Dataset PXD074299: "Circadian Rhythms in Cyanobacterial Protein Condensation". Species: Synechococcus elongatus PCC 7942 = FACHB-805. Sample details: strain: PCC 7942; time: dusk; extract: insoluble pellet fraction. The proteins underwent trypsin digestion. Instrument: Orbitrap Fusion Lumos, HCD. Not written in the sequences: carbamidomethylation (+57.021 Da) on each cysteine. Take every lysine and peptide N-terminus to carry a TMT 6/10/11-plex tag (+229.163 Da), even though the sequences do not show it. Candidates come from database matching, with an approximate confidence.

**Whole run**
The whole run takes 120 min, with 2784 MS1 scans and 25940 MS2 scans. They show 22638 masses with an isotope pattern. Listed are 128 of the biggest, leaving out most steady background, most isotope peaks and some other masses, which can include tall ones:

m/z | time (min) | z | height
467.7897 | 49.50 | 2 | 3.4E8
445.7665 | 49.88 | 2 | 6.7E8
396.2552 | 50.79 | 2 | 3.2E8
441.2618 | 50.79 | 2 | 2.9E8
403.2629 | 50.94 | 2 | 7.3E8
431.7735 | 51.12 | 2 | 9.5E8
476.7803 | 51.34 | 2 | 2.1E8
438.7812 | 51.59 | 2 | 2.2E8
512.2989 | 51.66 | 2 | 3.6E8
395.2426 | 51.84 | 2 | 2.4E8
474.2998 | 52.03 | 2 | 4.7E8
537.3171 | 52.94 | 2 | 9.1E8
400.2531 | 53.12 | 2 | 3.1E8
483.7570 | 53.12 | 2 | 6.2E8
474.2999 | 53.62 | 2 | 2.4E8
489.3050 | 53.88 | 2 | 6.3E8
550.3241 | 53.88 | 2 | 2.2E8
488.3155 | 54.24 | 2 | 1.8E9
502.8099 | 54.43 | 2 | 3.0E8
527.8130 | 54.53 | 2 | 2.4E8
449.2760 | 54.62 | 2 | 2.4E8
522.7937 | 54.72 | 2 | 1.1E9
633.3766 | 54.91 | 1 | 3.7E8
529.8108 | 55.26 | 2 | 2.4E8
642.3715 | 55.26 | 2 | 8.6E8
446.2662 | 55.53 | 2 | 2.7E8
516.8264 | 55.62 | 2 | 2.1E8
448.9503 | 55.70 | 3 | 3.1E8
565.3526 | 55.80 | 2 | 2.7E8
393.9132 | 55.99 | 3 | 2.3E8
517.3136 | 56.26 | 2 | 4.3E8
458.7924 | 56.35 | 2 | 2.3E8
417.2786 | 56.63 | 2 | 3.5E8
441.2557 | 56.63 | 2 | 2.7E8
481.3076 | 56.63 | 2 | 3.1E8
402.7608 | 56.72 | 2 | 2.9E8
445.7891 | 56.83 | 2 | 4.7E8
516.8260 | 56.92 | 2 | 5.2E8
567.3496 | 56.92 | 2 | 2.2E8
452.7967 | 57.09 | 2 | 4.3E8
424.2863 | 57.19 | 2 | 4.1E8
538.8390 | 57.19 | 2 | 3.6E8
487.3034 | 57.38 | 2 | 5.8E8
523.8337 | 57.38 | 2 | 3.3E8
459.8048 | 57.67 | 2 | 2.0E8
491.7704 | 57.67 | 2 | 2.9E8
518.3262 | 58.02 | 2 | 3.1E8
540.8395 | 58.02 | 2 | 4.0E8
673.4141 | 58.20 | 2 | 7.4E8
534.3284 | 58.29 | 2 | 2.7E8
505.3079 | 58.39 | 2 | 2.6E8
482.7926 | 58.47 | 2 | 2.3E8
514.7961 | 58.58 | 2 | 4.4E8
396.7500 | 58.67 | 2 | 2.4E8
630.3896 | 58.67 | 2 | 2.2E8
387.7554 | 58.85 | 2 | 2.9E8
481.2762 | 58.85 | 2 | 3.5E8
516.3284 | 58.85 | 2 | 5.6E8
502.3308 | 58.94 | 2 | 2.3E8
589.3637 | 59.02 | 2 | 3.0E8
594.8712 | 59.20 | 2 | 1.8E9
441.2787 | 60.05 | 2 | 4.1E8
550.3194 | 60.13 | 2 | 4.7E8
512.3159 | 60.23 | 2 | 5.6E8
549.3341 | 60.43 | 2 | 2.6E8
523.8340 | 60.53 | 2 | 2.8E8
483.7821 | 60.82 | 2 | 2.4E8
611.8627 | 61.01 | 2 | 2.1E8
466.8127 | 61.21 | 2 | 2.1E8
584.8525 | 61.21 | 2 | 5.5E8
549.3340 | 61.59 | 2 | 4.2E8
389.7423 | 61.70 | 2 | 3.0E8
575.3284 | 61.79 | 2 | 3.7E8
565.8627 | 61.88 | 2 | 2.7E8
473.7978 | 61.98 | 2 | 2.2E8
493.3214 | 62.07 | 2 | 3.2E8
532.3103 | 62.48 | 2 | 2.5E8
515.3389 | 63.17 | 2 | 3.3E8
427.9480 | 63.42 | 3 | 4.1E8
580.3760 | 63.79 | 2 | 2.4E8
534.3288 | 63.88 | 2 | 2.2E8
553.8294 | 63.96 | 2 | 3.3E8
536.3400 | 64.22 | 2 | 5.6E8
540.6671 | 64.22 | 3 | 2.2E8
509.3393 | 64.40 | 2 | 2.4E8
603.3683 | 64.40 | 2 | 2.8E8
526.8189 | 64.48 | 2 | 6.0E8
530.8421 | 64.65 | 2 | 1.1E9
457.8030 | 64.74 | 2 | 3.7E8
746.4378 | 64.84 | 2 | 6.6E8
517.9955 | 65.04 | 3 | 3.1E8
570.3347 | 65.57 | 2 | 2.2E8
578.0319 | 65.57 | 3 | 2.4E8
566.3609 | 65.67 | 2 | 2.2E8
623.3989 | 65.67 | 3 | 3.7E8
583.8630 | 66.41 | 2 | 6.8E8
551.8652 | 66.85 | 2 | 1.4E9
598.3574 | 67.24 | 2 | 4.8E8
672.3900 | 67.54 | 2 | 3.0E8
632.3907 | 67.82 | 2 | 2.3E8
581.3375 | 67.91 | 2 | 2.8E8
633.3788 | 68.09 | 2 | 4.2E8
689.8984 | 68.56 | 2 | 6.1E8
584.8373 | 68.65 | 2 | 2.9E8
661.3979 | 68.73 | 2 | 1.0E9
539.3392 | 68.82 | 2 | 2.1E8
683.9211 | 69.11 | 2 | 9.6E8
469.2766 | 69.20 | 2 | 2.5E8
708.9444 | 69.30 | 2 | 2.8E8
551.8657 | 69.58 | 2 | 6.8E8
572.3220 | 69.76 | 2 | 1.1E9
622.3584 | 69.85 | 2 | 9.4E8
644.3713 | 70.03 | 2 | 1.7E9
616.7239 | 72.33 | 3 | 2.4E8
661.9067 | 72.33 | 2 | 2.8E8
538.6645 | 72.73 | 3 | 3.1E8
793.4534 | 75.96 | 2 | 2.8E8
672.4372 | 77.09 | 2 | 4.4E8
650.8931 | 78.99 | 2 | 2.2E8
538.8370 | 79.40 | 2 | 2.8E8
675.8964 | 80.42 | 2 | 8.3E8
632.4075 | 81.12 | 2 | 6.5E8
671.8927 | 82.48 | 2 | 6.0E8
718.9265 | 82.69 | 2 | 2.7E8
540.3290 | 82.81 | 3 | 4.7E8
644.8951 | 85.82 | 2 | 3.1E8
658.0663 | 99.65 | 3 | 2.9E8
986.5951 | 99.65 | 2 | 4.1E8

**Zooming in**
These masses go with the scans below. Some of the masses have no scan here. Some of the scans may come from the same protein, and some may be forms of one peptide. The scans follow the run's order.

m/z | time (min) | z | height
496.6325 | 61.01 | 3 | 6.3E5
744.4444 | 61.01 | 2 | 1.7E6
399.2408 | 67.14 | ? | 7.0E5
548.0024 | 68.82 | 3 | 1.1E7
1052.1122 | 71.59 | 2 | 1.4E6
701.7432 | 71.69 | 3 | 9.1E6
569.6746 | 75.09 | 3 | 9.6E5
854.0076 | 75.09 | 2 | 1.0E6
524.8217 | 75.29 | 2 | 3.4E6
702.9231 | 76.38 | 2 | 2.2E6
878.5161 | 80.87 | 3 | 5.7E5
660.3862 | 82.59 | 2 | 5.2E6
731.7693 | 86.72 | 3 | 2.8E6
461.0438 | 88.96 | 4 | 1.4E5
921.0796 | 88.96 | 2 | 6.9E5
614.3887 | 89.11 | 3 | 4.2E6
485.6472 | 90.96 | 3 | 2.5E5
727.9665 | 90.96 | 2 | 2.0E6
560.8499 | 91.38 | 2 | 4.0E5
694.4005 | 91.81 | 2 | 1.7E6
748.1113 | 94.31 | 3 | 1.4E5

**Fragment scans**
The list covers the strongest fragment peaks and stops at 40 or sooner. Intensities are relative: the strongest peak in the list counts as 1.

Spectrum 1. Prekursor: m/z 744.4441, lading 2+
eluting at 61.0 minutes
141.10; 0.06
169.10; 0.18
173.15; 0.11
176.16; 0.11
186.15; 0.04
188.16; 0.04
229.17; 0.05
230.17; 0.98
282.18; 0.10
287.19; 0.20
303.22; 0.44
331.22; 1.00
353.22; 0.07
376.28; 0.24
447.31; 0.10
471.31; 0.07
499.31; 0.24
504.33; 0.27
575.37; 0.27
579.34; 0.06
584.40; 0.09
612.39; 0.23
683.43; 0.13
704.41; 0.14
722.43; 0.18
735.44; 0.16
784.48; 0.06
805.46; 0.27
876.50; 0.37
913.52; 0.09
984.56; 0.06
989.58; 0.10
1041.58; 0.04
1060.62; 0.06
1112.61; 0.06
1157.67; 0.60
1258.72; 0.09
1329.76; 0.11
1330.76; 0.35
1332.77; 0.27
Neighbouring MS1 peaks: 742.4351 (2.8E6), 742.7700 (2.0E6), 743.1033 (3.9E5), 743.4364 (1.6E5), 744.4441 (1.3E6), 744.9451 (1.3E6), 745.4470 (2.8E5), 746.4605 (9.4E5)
Leading candidate: TPAIATEAGAK, 99%
Protein: TPR repeat-containing protein Synpcc7942_0270 (Synpcc7942_0270, P42460)
Matched peaks:
mz,ion
141.10,internal PA-28
169.10,internal PA
230.17,whole tag
282.18,internal PAI
303.22,a1
331.22,b1
353.22,internal PAIA
376.28,y1
447.31,y2
471.31,a3
499.31,b3
504.33,y3
575.37,y4
579.34,y10^2+
584.40,a4
612.39,b4
683.43,b5
704.41,y5
735.44,precursor-18^2+
784.48,b6
805.46,y6
876.50,y7
913.52,b7
984.56,b8
989.58,y8
1041.58,b9
1060.62,y9
1112.61,b10
1157.67,y10

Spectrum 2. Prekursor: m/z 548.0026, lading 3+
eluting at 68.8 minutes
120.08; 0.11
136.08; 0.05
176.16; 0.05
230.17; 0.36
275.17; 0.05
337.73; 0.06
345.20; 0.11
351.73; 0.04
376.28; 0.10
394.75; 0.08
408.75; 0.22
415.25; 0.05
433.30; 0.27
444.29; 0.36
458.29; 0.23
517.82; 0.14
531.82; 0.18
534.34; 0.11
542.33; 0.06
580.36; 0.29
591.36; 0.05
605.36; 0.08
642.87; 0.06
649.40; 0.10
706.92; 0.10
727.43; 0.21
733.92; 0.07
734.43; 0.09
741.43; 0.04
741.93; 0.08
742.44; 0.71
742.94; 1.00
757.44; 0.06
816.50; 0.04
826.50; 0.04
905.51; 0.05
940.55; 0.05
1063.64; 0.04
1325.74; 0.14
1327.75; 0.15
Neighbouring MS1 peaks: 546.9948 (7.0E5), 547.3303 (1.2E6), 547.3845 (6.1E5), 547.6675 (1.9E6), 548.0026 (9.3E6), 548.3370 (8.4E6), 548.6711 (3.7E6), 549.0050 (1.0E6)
Leading candidate: DKNVFFGK, 99%
Protein: Cytochrome f (petA, Q31NV8)
Matched peaks:
mz,ion
120.08,imm F
230.17,whole tag
345.20,b1
351.73,b2^2+
376.28,y1
408.75,b3^2+
433.30,y2
458.29,b4^2+
531.82,b5^2+
542.33,precursor-17^3+
580.36,y3
605.36,b6^2+
649.40,y7^2+
727.43,y4
816.50,b3
826.50,y5
940.55,y6

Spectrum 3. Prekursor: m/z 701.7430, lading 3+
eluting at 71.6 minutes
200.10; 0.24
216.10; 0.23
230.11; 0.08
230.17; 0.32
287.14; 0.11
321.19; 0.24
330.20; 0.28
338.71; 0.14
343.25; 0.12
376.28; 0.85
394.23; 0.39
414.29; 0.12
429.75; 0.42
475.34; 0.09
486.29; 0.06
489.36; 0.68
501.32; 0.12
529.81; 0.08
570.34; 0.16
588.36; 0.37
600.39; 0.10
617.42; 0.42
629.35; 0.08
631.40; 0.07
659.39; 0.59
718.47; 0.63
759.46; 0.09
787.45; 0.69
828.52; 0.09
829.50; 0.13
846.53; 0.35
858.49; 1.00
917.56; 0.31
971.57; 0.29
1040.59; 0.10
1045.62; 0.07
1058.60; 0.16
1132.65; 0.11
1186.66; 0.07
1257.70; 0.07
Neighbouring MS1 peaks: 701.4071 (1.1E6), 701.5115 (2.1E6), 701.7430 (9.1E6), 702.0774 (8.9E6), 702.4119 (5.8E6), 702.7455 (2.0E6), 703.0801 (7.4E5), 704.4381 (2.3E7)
Leading candidate: LASSAQALSQAQTQLK, 99%
Protein: ATP synthase subunit b (atpF, Q31RF3)
Matched peaks:
mz,ion
200.10,internal AQ
216.10,internal SQ
230.11,internal QT
230.17,whole tag
287.14,internal SAQ
343.25,b1
376.28,y1
414.29,b2
489.36,y2
501.32,b3
570.34,b4-18
588.36,b4
600.39,y3-17
617.42,y3
631.40,a5
659.39,b5
718.47,y4
759.46,a6
787.45,b6
828.52,y5-18
829.50,y5-17
846.53,y5
858.49,b7
917.56,y6
971.57,b8
1040.59,b9-18
1045.62,y7
1058.60,b9
1132.65,y8
1186.66,b10
1257.70,b11

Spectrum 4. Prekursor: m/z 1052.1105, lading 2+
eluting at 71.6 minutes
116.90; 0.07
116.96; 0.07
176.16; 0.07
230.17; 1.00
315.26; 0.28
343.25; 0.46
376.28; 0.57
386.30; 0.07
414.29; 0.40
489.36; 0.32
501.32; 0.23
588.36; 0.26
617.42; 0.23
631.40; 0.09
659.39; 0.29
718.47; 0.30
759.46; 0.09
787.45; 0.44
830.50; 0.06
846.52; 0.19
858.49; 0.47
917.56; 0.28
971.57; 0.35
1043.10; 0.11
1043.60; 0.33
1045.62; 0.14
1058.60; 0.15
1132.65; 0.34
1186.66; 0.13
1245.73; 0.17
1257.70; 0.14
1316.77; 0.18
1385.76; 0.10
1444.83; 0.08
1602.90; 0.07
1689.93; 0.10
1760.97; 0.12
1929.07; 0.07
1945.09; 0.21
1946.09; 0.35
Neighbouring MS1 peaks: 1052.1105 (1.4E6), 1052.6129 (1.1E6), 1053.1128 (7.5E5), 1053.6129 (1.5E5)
Same neutral mass as scan 3, at another charge and at about the same time. Recurring here: scan 3's y1, y2, y3, y4, y5, y6, y7 and y8.
Leading candidate: LASSAQALSQAQTQLK, 99%
Protein: ATP synthase subunit b (atpF, Q31RF3)
Matched peaks:
mz,ion
230.17,whole tag
315.26,a1
343.25,b1
376.28,y1
386.30,a2
414.29,b2
489.36,y2
501.32,b3
588.36,b4
617.42,y3
631.40,a5
659.39,b5
718.47,y4
759.46,a6
787.45,b6
830.50,a7
846.52,y5
858.49,b7
917.56,y6
971.57,b8
1043.10,precursor-18^2+
1043.60,precursor-17^2+
1045.62,y7
1058.60,b9
1132.65,y8
1186.66,b10
1245.73,y9
1257.70,b11
1316.77,y10
1385.76,b12
1444.83,y11
1602.90,y13
1689.93,y14
1760.97,y15

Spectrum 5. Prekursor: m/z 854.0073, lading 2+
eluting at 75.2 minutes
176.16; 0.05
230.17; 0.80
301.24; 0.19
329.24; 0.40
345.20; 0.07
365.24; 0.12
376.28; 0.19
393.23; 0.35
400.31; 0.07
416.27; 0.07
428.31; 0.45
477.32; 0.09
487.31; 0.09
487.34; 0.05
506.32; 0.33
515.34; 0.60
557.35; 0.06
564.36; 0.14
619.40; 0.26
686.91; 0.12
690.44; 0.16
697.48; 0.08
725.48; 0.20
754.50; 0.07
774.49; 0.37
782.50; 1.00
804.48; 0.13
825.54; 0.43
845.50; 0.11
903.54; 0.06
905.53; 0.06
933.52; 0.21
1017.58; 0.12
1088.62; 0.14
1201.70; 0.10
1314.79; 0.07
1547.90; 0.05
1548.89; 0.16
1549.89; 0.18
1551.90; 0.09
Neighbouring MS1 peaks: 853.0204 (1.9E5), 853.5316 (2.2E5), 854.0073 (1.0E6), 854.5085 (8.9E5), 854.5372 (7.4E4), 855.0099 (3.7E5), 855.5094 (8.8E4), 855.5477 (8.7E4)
Leading candidate: YLLANEPLSTK, 99%
Protein: Multicomponent Na+:H+ antiporter subunit B (Synpcc7942_1468, Q31N71)
Matched peaks:
mz,ion
230.17,whole tag
365.24,a1
376.28,y1
393.23,b1
477.32,y2
506.32,b2
564.36,y3
619.40,b3
690.44,b4
774.49,y5
804.48,b5
845.50,precursor-17^2+
903.54,y6
905.53,a6
933.52,b6
1017.58,y7
1088.62,y8
1201.70,y9
1314.79,y10

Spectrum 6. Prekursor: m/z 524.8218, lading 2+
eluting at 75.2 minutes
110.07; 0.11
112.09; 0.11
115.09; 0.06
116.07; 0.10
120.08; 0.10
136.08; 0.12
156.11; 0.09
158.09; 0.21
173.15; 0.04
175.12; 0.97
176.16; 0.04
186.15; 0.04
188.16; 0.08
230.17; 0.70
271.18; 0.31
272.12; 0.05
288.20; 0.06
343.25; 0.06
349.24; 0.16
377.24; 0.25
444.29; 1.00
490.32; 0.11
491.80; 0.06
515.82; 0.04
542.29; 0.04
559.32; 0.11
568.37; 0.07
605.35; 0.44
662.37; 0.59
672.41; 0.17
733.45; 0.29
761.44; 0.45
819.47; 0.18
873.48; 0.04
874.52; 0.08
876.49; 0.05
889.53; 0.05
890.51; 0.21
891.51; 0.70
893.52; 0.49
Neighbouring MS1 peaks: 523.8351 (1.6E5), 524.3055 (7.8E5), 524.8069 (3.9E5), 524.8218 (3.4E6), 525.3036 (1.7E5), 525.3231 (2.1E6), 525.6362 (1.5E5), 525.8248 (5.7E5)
Leading candidate: FIN(deam)GVLR, 99%
Protein: Transcription antitermination protein NusB (nusB, Q8GIR7)
Matched peaks:
mz,ion
112.09,imm R-17
120.08,imm F
158.09,y1-17
175.12,y1
230.17,whole tag
271.18,y2-17
272.12,internal N(deam)GV
288.20,y2
349.24,a1
377.24,b1
444.29,y4
490.32,b2
515.82,precursor-18^2+
542.29,y5-17
559.32,y5
605.35,b3
662.37,b4
672.41,y6
733.45,a5
761.44,b5
874.52,b6

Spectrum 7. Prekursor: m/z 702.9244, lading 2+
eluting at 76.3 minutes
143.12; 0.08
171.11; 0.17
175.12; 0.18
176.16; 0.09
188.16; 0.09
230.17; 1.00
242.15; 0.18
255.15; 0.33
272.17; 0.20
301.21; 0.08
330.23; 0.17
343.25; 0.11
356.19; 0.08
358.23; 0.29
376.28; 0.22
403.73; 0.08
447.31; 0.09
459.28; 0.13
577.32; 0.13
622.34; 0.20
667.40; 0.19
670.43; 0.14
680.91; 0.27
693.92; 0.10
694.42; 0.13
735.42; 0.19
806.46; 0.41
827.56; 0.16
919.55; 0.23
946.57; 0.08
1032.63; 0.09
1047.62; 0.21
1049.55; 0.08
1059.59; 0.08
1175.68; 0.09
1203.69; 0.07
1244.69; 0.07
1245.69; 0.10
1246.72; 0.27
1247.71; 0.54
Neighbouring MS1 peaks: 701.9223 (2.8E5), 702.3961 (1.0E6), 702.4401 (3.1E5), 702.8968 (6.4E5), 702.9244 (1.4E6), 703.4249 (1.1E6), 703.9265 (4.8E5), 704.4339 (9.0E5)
Leading candidate: QTYIAILTPR, 99%
Protein: CHRD domain-containing protein (Synpcc7942_2003, Q31LN6)
Matched peaks:
mz,ion
175.12,y1
230.17,whole tag
255.15,y2-17
272.17,y2
330.23,a1
356.19,y3-17
358.23,b1
459.28,b2
622.34,b3
670.43,y6
693.92,precursor-18^2+
694.42,precursor-17^2+
735.42,b4
806.46,b5
919.55,b6
946.57,y8
1032.63,b7
1047.62,y9

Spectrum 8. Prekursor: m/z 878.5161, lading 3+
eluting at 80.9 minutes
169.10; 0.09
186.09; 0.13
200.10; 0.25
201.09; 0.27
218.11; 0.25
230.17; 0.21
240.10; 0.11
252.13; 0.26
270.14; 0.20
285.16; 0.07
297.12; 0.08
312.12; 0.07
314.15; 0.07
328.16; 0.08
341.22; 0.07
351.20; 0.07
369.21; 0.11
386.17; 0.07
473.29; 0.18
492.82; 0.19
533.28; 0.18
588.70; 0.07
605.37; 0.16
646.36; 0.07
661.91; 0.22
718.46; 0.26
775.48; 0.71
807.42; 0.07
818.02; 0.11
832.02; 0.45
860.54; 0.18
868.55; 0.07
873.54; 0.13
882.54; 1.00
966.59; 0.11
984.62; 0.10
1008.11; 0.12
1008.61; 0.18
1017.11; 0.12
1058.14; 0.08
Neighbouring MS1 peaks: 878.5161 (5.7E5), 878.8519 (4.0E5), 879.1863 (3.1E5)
Leading candidate: GSVPGKPGALLNITPATVVGQQA, 99%
Protein: Large ribosomal subunit protein uL3 (rplC, Q31L07)
Matched peaks:
mz,ion
169.10,internal PA
186.09,internal GQ
200.10,y2-18
201.09,y2-17
218.11,y2
230.17,whole tag
252.13,internal TPA-18
270.14,internal TPA
285.16,internal VGQ
314.15,internal GQQ
328.16,y3-18
341.22,internal LLN
369.21,internal PATV
386.17,y4-17
473.29,b3
492.82,b6^2+
605.37,b9^2+
661.91,b10^2+
718.46,b11^2+
775.48,b12^2+
832.02,b13^2+
873.54,b14-18^2+
882.54,b14^2+
966.59,b16^2+
984.62,b6
1008.11,b17-18^2+
1008.61,b17-17^2+
1017.11,b17^2+
1058.14,b18-17^2+

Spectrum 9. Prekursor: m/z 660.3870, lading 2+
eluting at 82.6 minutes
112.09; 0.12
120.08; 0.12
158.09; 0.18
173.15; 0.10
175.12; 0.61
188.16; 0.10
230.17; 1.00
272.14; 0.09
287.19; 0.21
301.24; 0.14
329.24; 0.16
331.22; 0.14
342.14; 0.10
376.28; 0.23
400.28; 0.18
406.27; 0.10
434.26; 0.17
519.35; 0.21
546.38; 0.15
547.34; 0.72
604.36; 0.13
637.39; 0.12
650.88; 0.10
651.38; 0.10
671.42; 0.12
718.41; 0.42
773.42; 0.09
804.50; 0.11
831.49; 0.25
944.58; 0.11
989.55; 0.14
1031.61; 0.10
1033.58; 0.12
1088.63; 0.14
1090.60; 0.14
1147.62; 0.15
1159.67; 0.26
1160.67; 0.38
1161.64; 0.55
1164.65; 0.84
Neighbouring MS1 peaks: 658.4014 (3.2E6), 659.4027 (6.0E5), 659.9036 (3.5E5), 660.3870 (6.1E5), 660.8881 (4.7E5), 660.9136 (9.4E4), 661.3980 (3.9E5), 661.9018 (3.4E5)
Leading candidate: GFLGNLLSNR, 99%
Protein: ATP synthase subunit b (atpF, Q31RF3)
Matched peaks:
mz,ion
112.09,imm R-17
120.08,imm F
158.09,y1-17
175.12,y1
230.17,whole tag
272.14,y2-17
287.19,b1
406.27,a2
434.26,b2
519.35,a3
547.34,b3
604.36,b4
651.38,precursor-18^2+
718.41,b5
773.42,y7
831.49,b6
944.58,b7
1031.61,b8
1033.58,y9

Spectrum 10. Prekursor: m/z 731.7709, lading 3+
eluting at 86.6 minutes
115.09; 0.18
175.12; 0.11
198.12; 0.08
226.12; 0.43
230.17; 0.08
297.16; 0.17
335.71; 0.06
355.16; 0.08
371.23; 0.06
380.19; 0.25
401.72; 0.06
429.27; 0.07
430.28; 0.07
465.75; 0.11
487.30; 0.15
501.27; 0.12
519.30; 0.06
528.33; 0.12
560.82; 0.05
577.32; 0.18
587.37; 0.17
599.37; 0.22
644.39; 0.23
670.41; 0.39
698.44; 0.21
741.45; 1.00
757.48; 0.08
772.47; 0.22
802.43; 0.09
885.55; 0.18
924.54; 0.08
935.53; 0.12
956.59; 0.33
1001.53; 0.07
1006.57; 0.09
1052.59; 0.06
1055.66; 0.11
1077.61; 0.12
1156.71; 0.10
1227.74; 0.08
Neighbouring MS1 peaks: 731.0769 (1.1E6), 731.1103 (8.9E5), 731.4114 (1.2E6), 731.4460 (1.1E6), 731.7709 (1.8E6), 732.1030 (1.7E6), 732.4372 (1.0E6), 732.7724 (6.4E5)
Leading candidate: QAVAAAPQATVALTALGLAAR, 99%
Protein: TPR repeat-containing protein Synpcc7942_0270 (Synpcc7942_0270, P42460)
Matched peaks:
mz,ion
175.12,y1
198.12,internal PQ-28
226.12,internal PQ
230.17,whole tag
297.16,internal APQ
429.27,b2
430.28,y4
487.30,y5
528.33,b3
599.37,b4
670.41,b5
741.45,b6
772.47,y8
885.55,y9
956.59,y10
1055.66,y11
1156.71,y12
1227.74,y13
Another precursor seems to contribute: IQINPEQIGLVIGPGGK (3+, m/z 731.11): y4 587.37, y5 644.39, b4 698.44, y6 757.48, b6 924.54, b7 1052.59

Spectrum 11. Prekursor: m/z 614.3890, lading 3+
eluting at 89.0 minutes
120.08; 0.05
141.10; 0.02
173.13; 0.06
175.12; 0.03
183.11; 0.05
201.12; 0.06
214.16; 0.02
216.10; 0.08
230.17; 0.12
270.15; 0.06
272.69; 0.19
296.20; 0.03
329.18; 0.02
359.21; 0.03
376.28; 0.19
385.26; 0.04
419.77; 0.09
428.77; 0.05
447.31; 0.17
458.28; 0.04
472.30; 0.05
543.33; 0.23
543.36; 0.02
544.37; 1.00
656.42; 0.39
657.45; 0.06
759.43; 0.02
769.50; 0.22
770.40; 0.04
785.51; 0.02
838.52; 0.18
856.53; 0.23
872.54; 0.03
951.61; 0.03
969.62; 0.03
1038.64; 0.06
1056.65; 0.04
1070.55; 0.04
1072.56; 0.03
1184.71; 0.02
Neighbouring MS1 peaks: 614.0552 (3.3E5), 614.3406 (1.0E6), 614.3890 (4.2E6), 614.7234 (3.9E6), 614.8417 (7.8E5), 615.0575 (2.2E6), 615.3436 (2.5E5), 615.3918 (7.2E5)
Leading candidate: ELALLSLSQLPAK, 99%
Protein: Transcription antitermination protein NusB (nusB, Q8GIR7)
Matched peaks:
mz,ion
173.13,internal LS-28
183.11,internal LS-18
201.12,internal LS
216.10,internal SQ
230.17,whole tag
272.69,y3^2+
329.18,internal LSQ
359.21,b1
376.28,y1
447.31,y2
472.30,b2
543.33,b3
544.37,y3
656.42,b4
657.45,y4
769.50,b5
785.51,y5
838.52,b6-18
856.53,b6
872.54,y6
951.61,b7-18
969.62,b7
1038.64,b8-18
1056.65,b8
1184.71,b9

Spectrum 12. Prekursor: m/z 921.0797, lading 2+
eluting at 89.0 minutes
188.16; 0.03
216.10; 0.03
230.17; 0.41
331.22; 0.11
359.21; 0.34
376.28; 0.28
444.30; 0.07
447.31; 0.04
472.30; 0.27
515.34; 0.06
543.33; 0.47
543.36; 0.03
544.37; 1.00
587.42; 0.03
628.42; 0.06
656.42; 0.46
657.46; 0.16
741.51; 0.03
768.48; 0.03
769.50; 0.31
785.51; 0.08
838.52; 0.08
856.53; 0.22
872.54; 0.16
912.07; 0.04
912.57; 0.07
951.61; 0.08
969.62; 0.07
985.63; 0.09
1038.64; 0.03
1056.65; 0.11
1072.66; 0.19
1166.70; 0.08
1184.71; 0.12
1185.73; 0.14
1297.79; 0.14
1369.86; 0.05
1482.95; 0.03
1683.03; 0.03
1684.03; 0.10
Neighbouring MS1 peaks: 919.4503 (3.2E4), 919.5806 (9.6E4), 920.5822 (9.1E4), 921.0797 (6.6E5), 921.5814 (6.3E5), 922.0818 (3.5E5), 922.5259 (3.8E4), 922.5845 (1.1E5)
Same neutral mass as scan 11, at another charge and at about the same time. The peaks in common include that scan's b7, b8, b9, y1, y2, y3, y5 and y6.
Leading candidate: ELALLSLSQLPAK, 99%
Protein: Transcription antitermination protein NusB (nusB, Q8GIR7)
Matched peaks:
mz,ion
216.10,internal SQ
230.17,whole tag
331.22,a1
359.21,b1
376.28,y1
444.30,a2
447.31,y2
472.30,b2
515.34,a3
543.33,b3
544.37,y3
628.42,a4
656.42,b4
741.51,a5
768.48,y5-17
769.50,b5
785.51,y5
838.52,b6-18
856.53,b6
872.54,y6
912.07,precursor-18^2+
912.57,precursor-17^2+
951.61,b7-18
969.62,b7
985.63,y7
1038.64,b8-18
1056.65,b8
1072.66,y8
1166.70,b9-18
1184.71,b9
1185.73,y9
1297.79,b10
1369.86,y11
1482.95,y12

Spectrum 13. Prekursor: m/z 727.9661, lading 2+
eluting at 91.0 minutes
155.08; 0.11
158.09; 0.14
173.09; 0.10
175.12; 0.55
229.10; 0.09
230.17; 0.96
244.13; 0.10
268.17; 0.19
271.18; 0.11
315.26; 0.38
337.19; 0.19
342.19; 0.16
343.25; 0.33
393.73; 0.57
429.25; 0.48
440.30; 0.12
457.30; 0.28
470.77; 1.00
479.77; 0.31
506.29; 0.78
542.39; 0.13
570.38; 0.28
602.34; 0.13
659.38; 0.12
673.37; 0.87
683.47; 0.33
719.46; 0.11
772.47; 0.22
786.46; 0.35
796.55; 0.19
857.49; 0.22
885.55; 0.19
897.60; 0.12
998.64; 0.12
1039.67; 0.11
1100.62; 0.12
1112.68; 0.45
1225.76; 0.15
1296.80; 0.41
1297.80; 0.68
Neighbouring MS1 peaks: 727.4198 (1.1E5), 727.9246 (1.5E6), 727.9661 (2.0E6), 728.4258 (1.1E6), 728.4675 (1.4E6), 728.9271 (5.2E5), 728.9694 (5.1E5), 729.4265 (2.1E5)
Leading candidate: INLLLTAAQLR, 99%
Protein: DUF3084 domain-containing protein (Synpcc7942_0128, Q31S09)
Matched peaks:
mz,ion
158.09,y1-17
175.12,y1
230.17,whole tag
244.13,internal TAA
271.18,y2-17
315.26,a1
343.25,b1
457.30,b2
542.39,a3
570.38,b3
659.38,y6
683.47,b4
719.46,precursor-17^2+
772.47,y7
796.55,b5
885.55,y8
897.60,b6
998.64,y9
1039.67,b8
1112.68,y10

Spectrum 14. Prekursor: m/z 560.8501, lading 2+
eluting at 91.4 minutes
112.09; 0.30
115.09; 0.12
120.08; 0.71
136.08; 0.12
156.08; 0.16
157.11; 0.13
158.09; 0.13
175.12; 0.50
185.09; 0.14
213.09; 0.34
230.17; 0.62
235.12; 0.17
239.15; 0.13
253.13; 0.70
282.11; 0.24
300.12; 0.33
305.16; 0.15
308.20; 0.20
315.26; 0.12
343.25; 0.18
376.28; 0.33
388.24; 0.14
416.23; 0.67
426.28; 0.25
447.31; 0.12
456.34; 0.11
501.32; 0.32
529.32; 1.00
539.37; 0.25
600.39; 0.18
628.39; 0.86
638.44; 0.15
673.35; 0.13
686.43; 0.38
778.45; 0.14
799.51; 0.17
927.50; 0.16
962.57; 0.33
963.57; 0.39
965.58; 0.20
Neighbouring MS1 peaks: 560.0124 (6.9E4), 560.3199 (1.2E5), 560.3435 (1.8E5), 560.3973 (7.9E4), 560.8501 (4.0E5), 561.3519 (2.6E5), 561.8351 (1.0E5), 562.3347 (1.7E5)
Leading candidate: LLTELFR, 99%
Protein: Putative gluconeogenesis factor (Synpcc7942_0386, Q31RA1)
Matched peaks:
mz,ion
112.09,imm R-17
120.08,imm F
157.11,y1-18
158.09,y1-17
175.12,y1
230.17,whole tag
305.16,y2-17
315.26,a1
343.25,b1
456.34,b2
686.43,b4
778.45,y6
799.51,b5

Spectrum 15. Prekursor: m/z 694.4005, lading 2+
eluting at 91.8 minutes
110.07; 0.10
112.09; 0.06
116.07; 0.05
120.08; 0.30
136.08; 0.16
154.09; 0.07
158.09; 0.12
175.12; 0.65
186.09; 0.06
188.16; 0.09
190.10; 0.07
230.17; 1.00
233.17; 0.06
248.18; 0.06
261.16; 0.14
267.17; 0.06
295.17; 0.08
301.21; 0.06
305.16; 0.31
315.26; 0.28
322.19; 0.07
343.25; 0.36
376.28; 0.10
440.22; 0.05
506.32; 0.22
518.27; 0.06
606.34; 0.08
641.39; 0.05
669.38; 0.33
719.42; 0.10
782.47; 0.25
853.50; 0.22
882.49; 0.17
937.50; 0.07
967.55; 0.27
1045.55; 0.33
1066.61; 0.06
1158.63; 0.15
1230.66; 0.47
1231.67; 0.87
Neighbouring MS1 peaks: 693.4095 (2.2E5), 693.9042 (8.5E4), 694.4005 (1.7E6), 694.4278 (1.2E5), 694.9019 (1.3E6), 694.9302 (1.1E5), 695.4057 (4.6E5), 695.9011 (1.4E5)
Leading candidate: LYYLANVFR, 99%
Protein: ATP phosphoribosyltransferase regulatory subunit (hisZ, Q55267)
Matched peaks:
mz,ion
112.09,imm R-17
120.08,imm F
136.08,imm Y
158.09,y1-17
175.12,y1
186.09,internal AN
230.17,whole tag
305.16,y2-17
315.26,a1
322.19,y2
343.25,b1
440.22,internal YYL
506.32,b2
518.27,y4-17
606.34,y5
641.39,a3
669.38,b3
719.42,y6
782.47,b4
853.50,b5
882.49,y7
967.55,b6
1045.55,y8
1066.61,b7

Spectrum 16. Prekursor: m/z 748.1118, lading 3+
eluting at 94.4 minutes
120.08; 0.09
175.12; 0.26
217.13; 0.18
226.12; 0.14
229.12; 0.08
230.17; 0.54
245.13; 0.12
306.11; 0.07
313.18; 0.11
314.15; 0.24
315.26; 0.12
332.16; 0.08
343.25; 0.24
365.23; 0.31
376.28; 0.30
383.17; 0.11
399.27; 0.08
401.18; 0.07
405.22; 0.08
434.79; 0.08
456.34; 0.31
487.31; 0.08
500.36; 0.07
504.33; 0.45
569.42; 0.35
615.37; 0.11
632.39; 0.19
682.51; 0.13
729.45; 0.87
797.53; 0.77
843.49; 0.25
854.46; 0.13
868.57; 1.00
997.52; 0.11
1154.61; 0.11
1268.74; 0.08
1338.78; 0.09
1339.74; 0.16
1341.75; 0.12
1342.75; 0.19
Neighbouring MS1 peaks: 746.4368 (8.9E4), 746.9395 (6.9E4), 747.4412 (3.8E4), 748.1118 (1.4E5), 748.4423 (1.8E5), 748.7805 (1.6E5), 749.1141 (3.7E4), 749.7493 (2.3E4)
Leading candidate: LLILDAPFSSLNPQQK, 99%
Protein: Nuclease SbcCD subunit C (Synpcc7942_2563, Q54762)
Matched peaks:
mz,ion
120.08,imm F
217.13,internal PF-28
226.12,internal PQ
229.12,internal LD
230.17,whole tag
245.13,internal PF
314.15,internal PFS-18
315.26,a1
332.16,internal PFS
343.25,b1
365.23,y4^2+
376.28,y1
456.34,b2
487.31,y2-17
504.33,y2
569.42,b3
615.37,y3-17
632.39,y3
682.51,b4
729.45,y4
797.53,b5
843.49,y5
868.57,b6
1268.74,b10-18

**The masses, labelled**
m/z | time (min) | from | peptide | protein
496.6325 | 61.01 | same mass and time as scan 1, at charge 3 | TPAIATEAGAK | Synpcc7942_0270
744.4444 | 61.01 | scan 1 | TPAIATEAGAK | Synpcc7942_0270
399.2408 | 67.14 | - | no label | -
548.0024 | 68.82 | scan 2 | DKNVFFGK | petA
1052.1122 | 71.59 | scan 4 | LASSAQALSQAQTQLK | atpF
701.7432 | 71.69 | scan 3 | LASSAQALSQAQTQLK | atpF
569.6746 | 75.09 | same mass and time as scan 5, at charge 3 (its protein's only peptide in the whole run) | YLLANEPLSTK | Multicomponent Na+:H+ antiporter subunit B (Q31N71) (rests on one peptide)
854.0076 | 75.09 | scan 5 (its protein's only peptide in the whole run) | YLLANEPLSTK | Multicomponent Na+:H+ antiporter subunit B (Q31N71) (rests on one peptide)
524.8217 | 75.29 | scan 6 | FIN(deam)GVLR | nusB
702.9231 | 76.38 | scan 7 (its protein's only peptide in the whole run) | QTYIAILTPR | CHRD domain-containing protein (Q31LN6) (rests on one peptide)
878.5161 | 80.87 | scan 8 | GSVPGKPGALLNITPATVVGQQA | rplC
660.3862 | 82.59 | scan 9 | GFLGNLLSNR | atpF
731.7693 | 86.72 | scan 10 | QAVAAAPQATVALTALGLAAR | Synpcc7942_0270
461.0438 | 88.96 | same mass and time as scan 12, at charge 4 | ELALLSLSQLPAK | nusB
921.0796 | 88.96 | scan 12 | ELALLSLSQLPAK | nusB
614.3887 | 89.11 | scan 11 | ELALLSLSQLPAK | nusB
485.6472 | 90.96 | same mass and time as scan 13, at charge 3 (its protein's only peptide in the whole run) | INLLLTAAQLR | DUF3084 domain-containing protein (Q31S09) (rests on one peptide)
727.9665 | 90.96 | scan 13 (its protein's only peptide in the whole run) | INLLLTAAQLR | DUF3084 domain-containing protein (Q31S09) (rests on one peptide)
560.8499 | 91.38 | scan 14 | LLTELFR | Putative gluconeogenesis factor (Q31RA1)
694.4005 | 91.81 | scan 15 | LYYLANVFR | hisZ
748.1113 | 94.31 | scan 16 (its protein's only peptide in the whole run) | LLILDAPFSSLNPQQK | Nuclease SbcCD subunit C (Q54762) (rests on one peptide)

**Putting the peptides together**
- Scans 1 and 10: 2 peptides of TPR repeat-containing protein Synpcc7942_0270 (Synpcc7942_0270, P42460). These scans cover residues 48-58 and 308-328 of its 403 residues.
- Scans 3, 4 and 9: 2 peptides of ATP synthase subunit b (atpF, Q31RF3). These scans cover residues 42-51 and 66-81 of its 171 residues.
- Scans 6, 11 and 12: 2 peptides of Transcription antitermination protein NusB (nusB, Q8GIR7). These scans cover residues 9-21 and 190-196 of its 213 residues.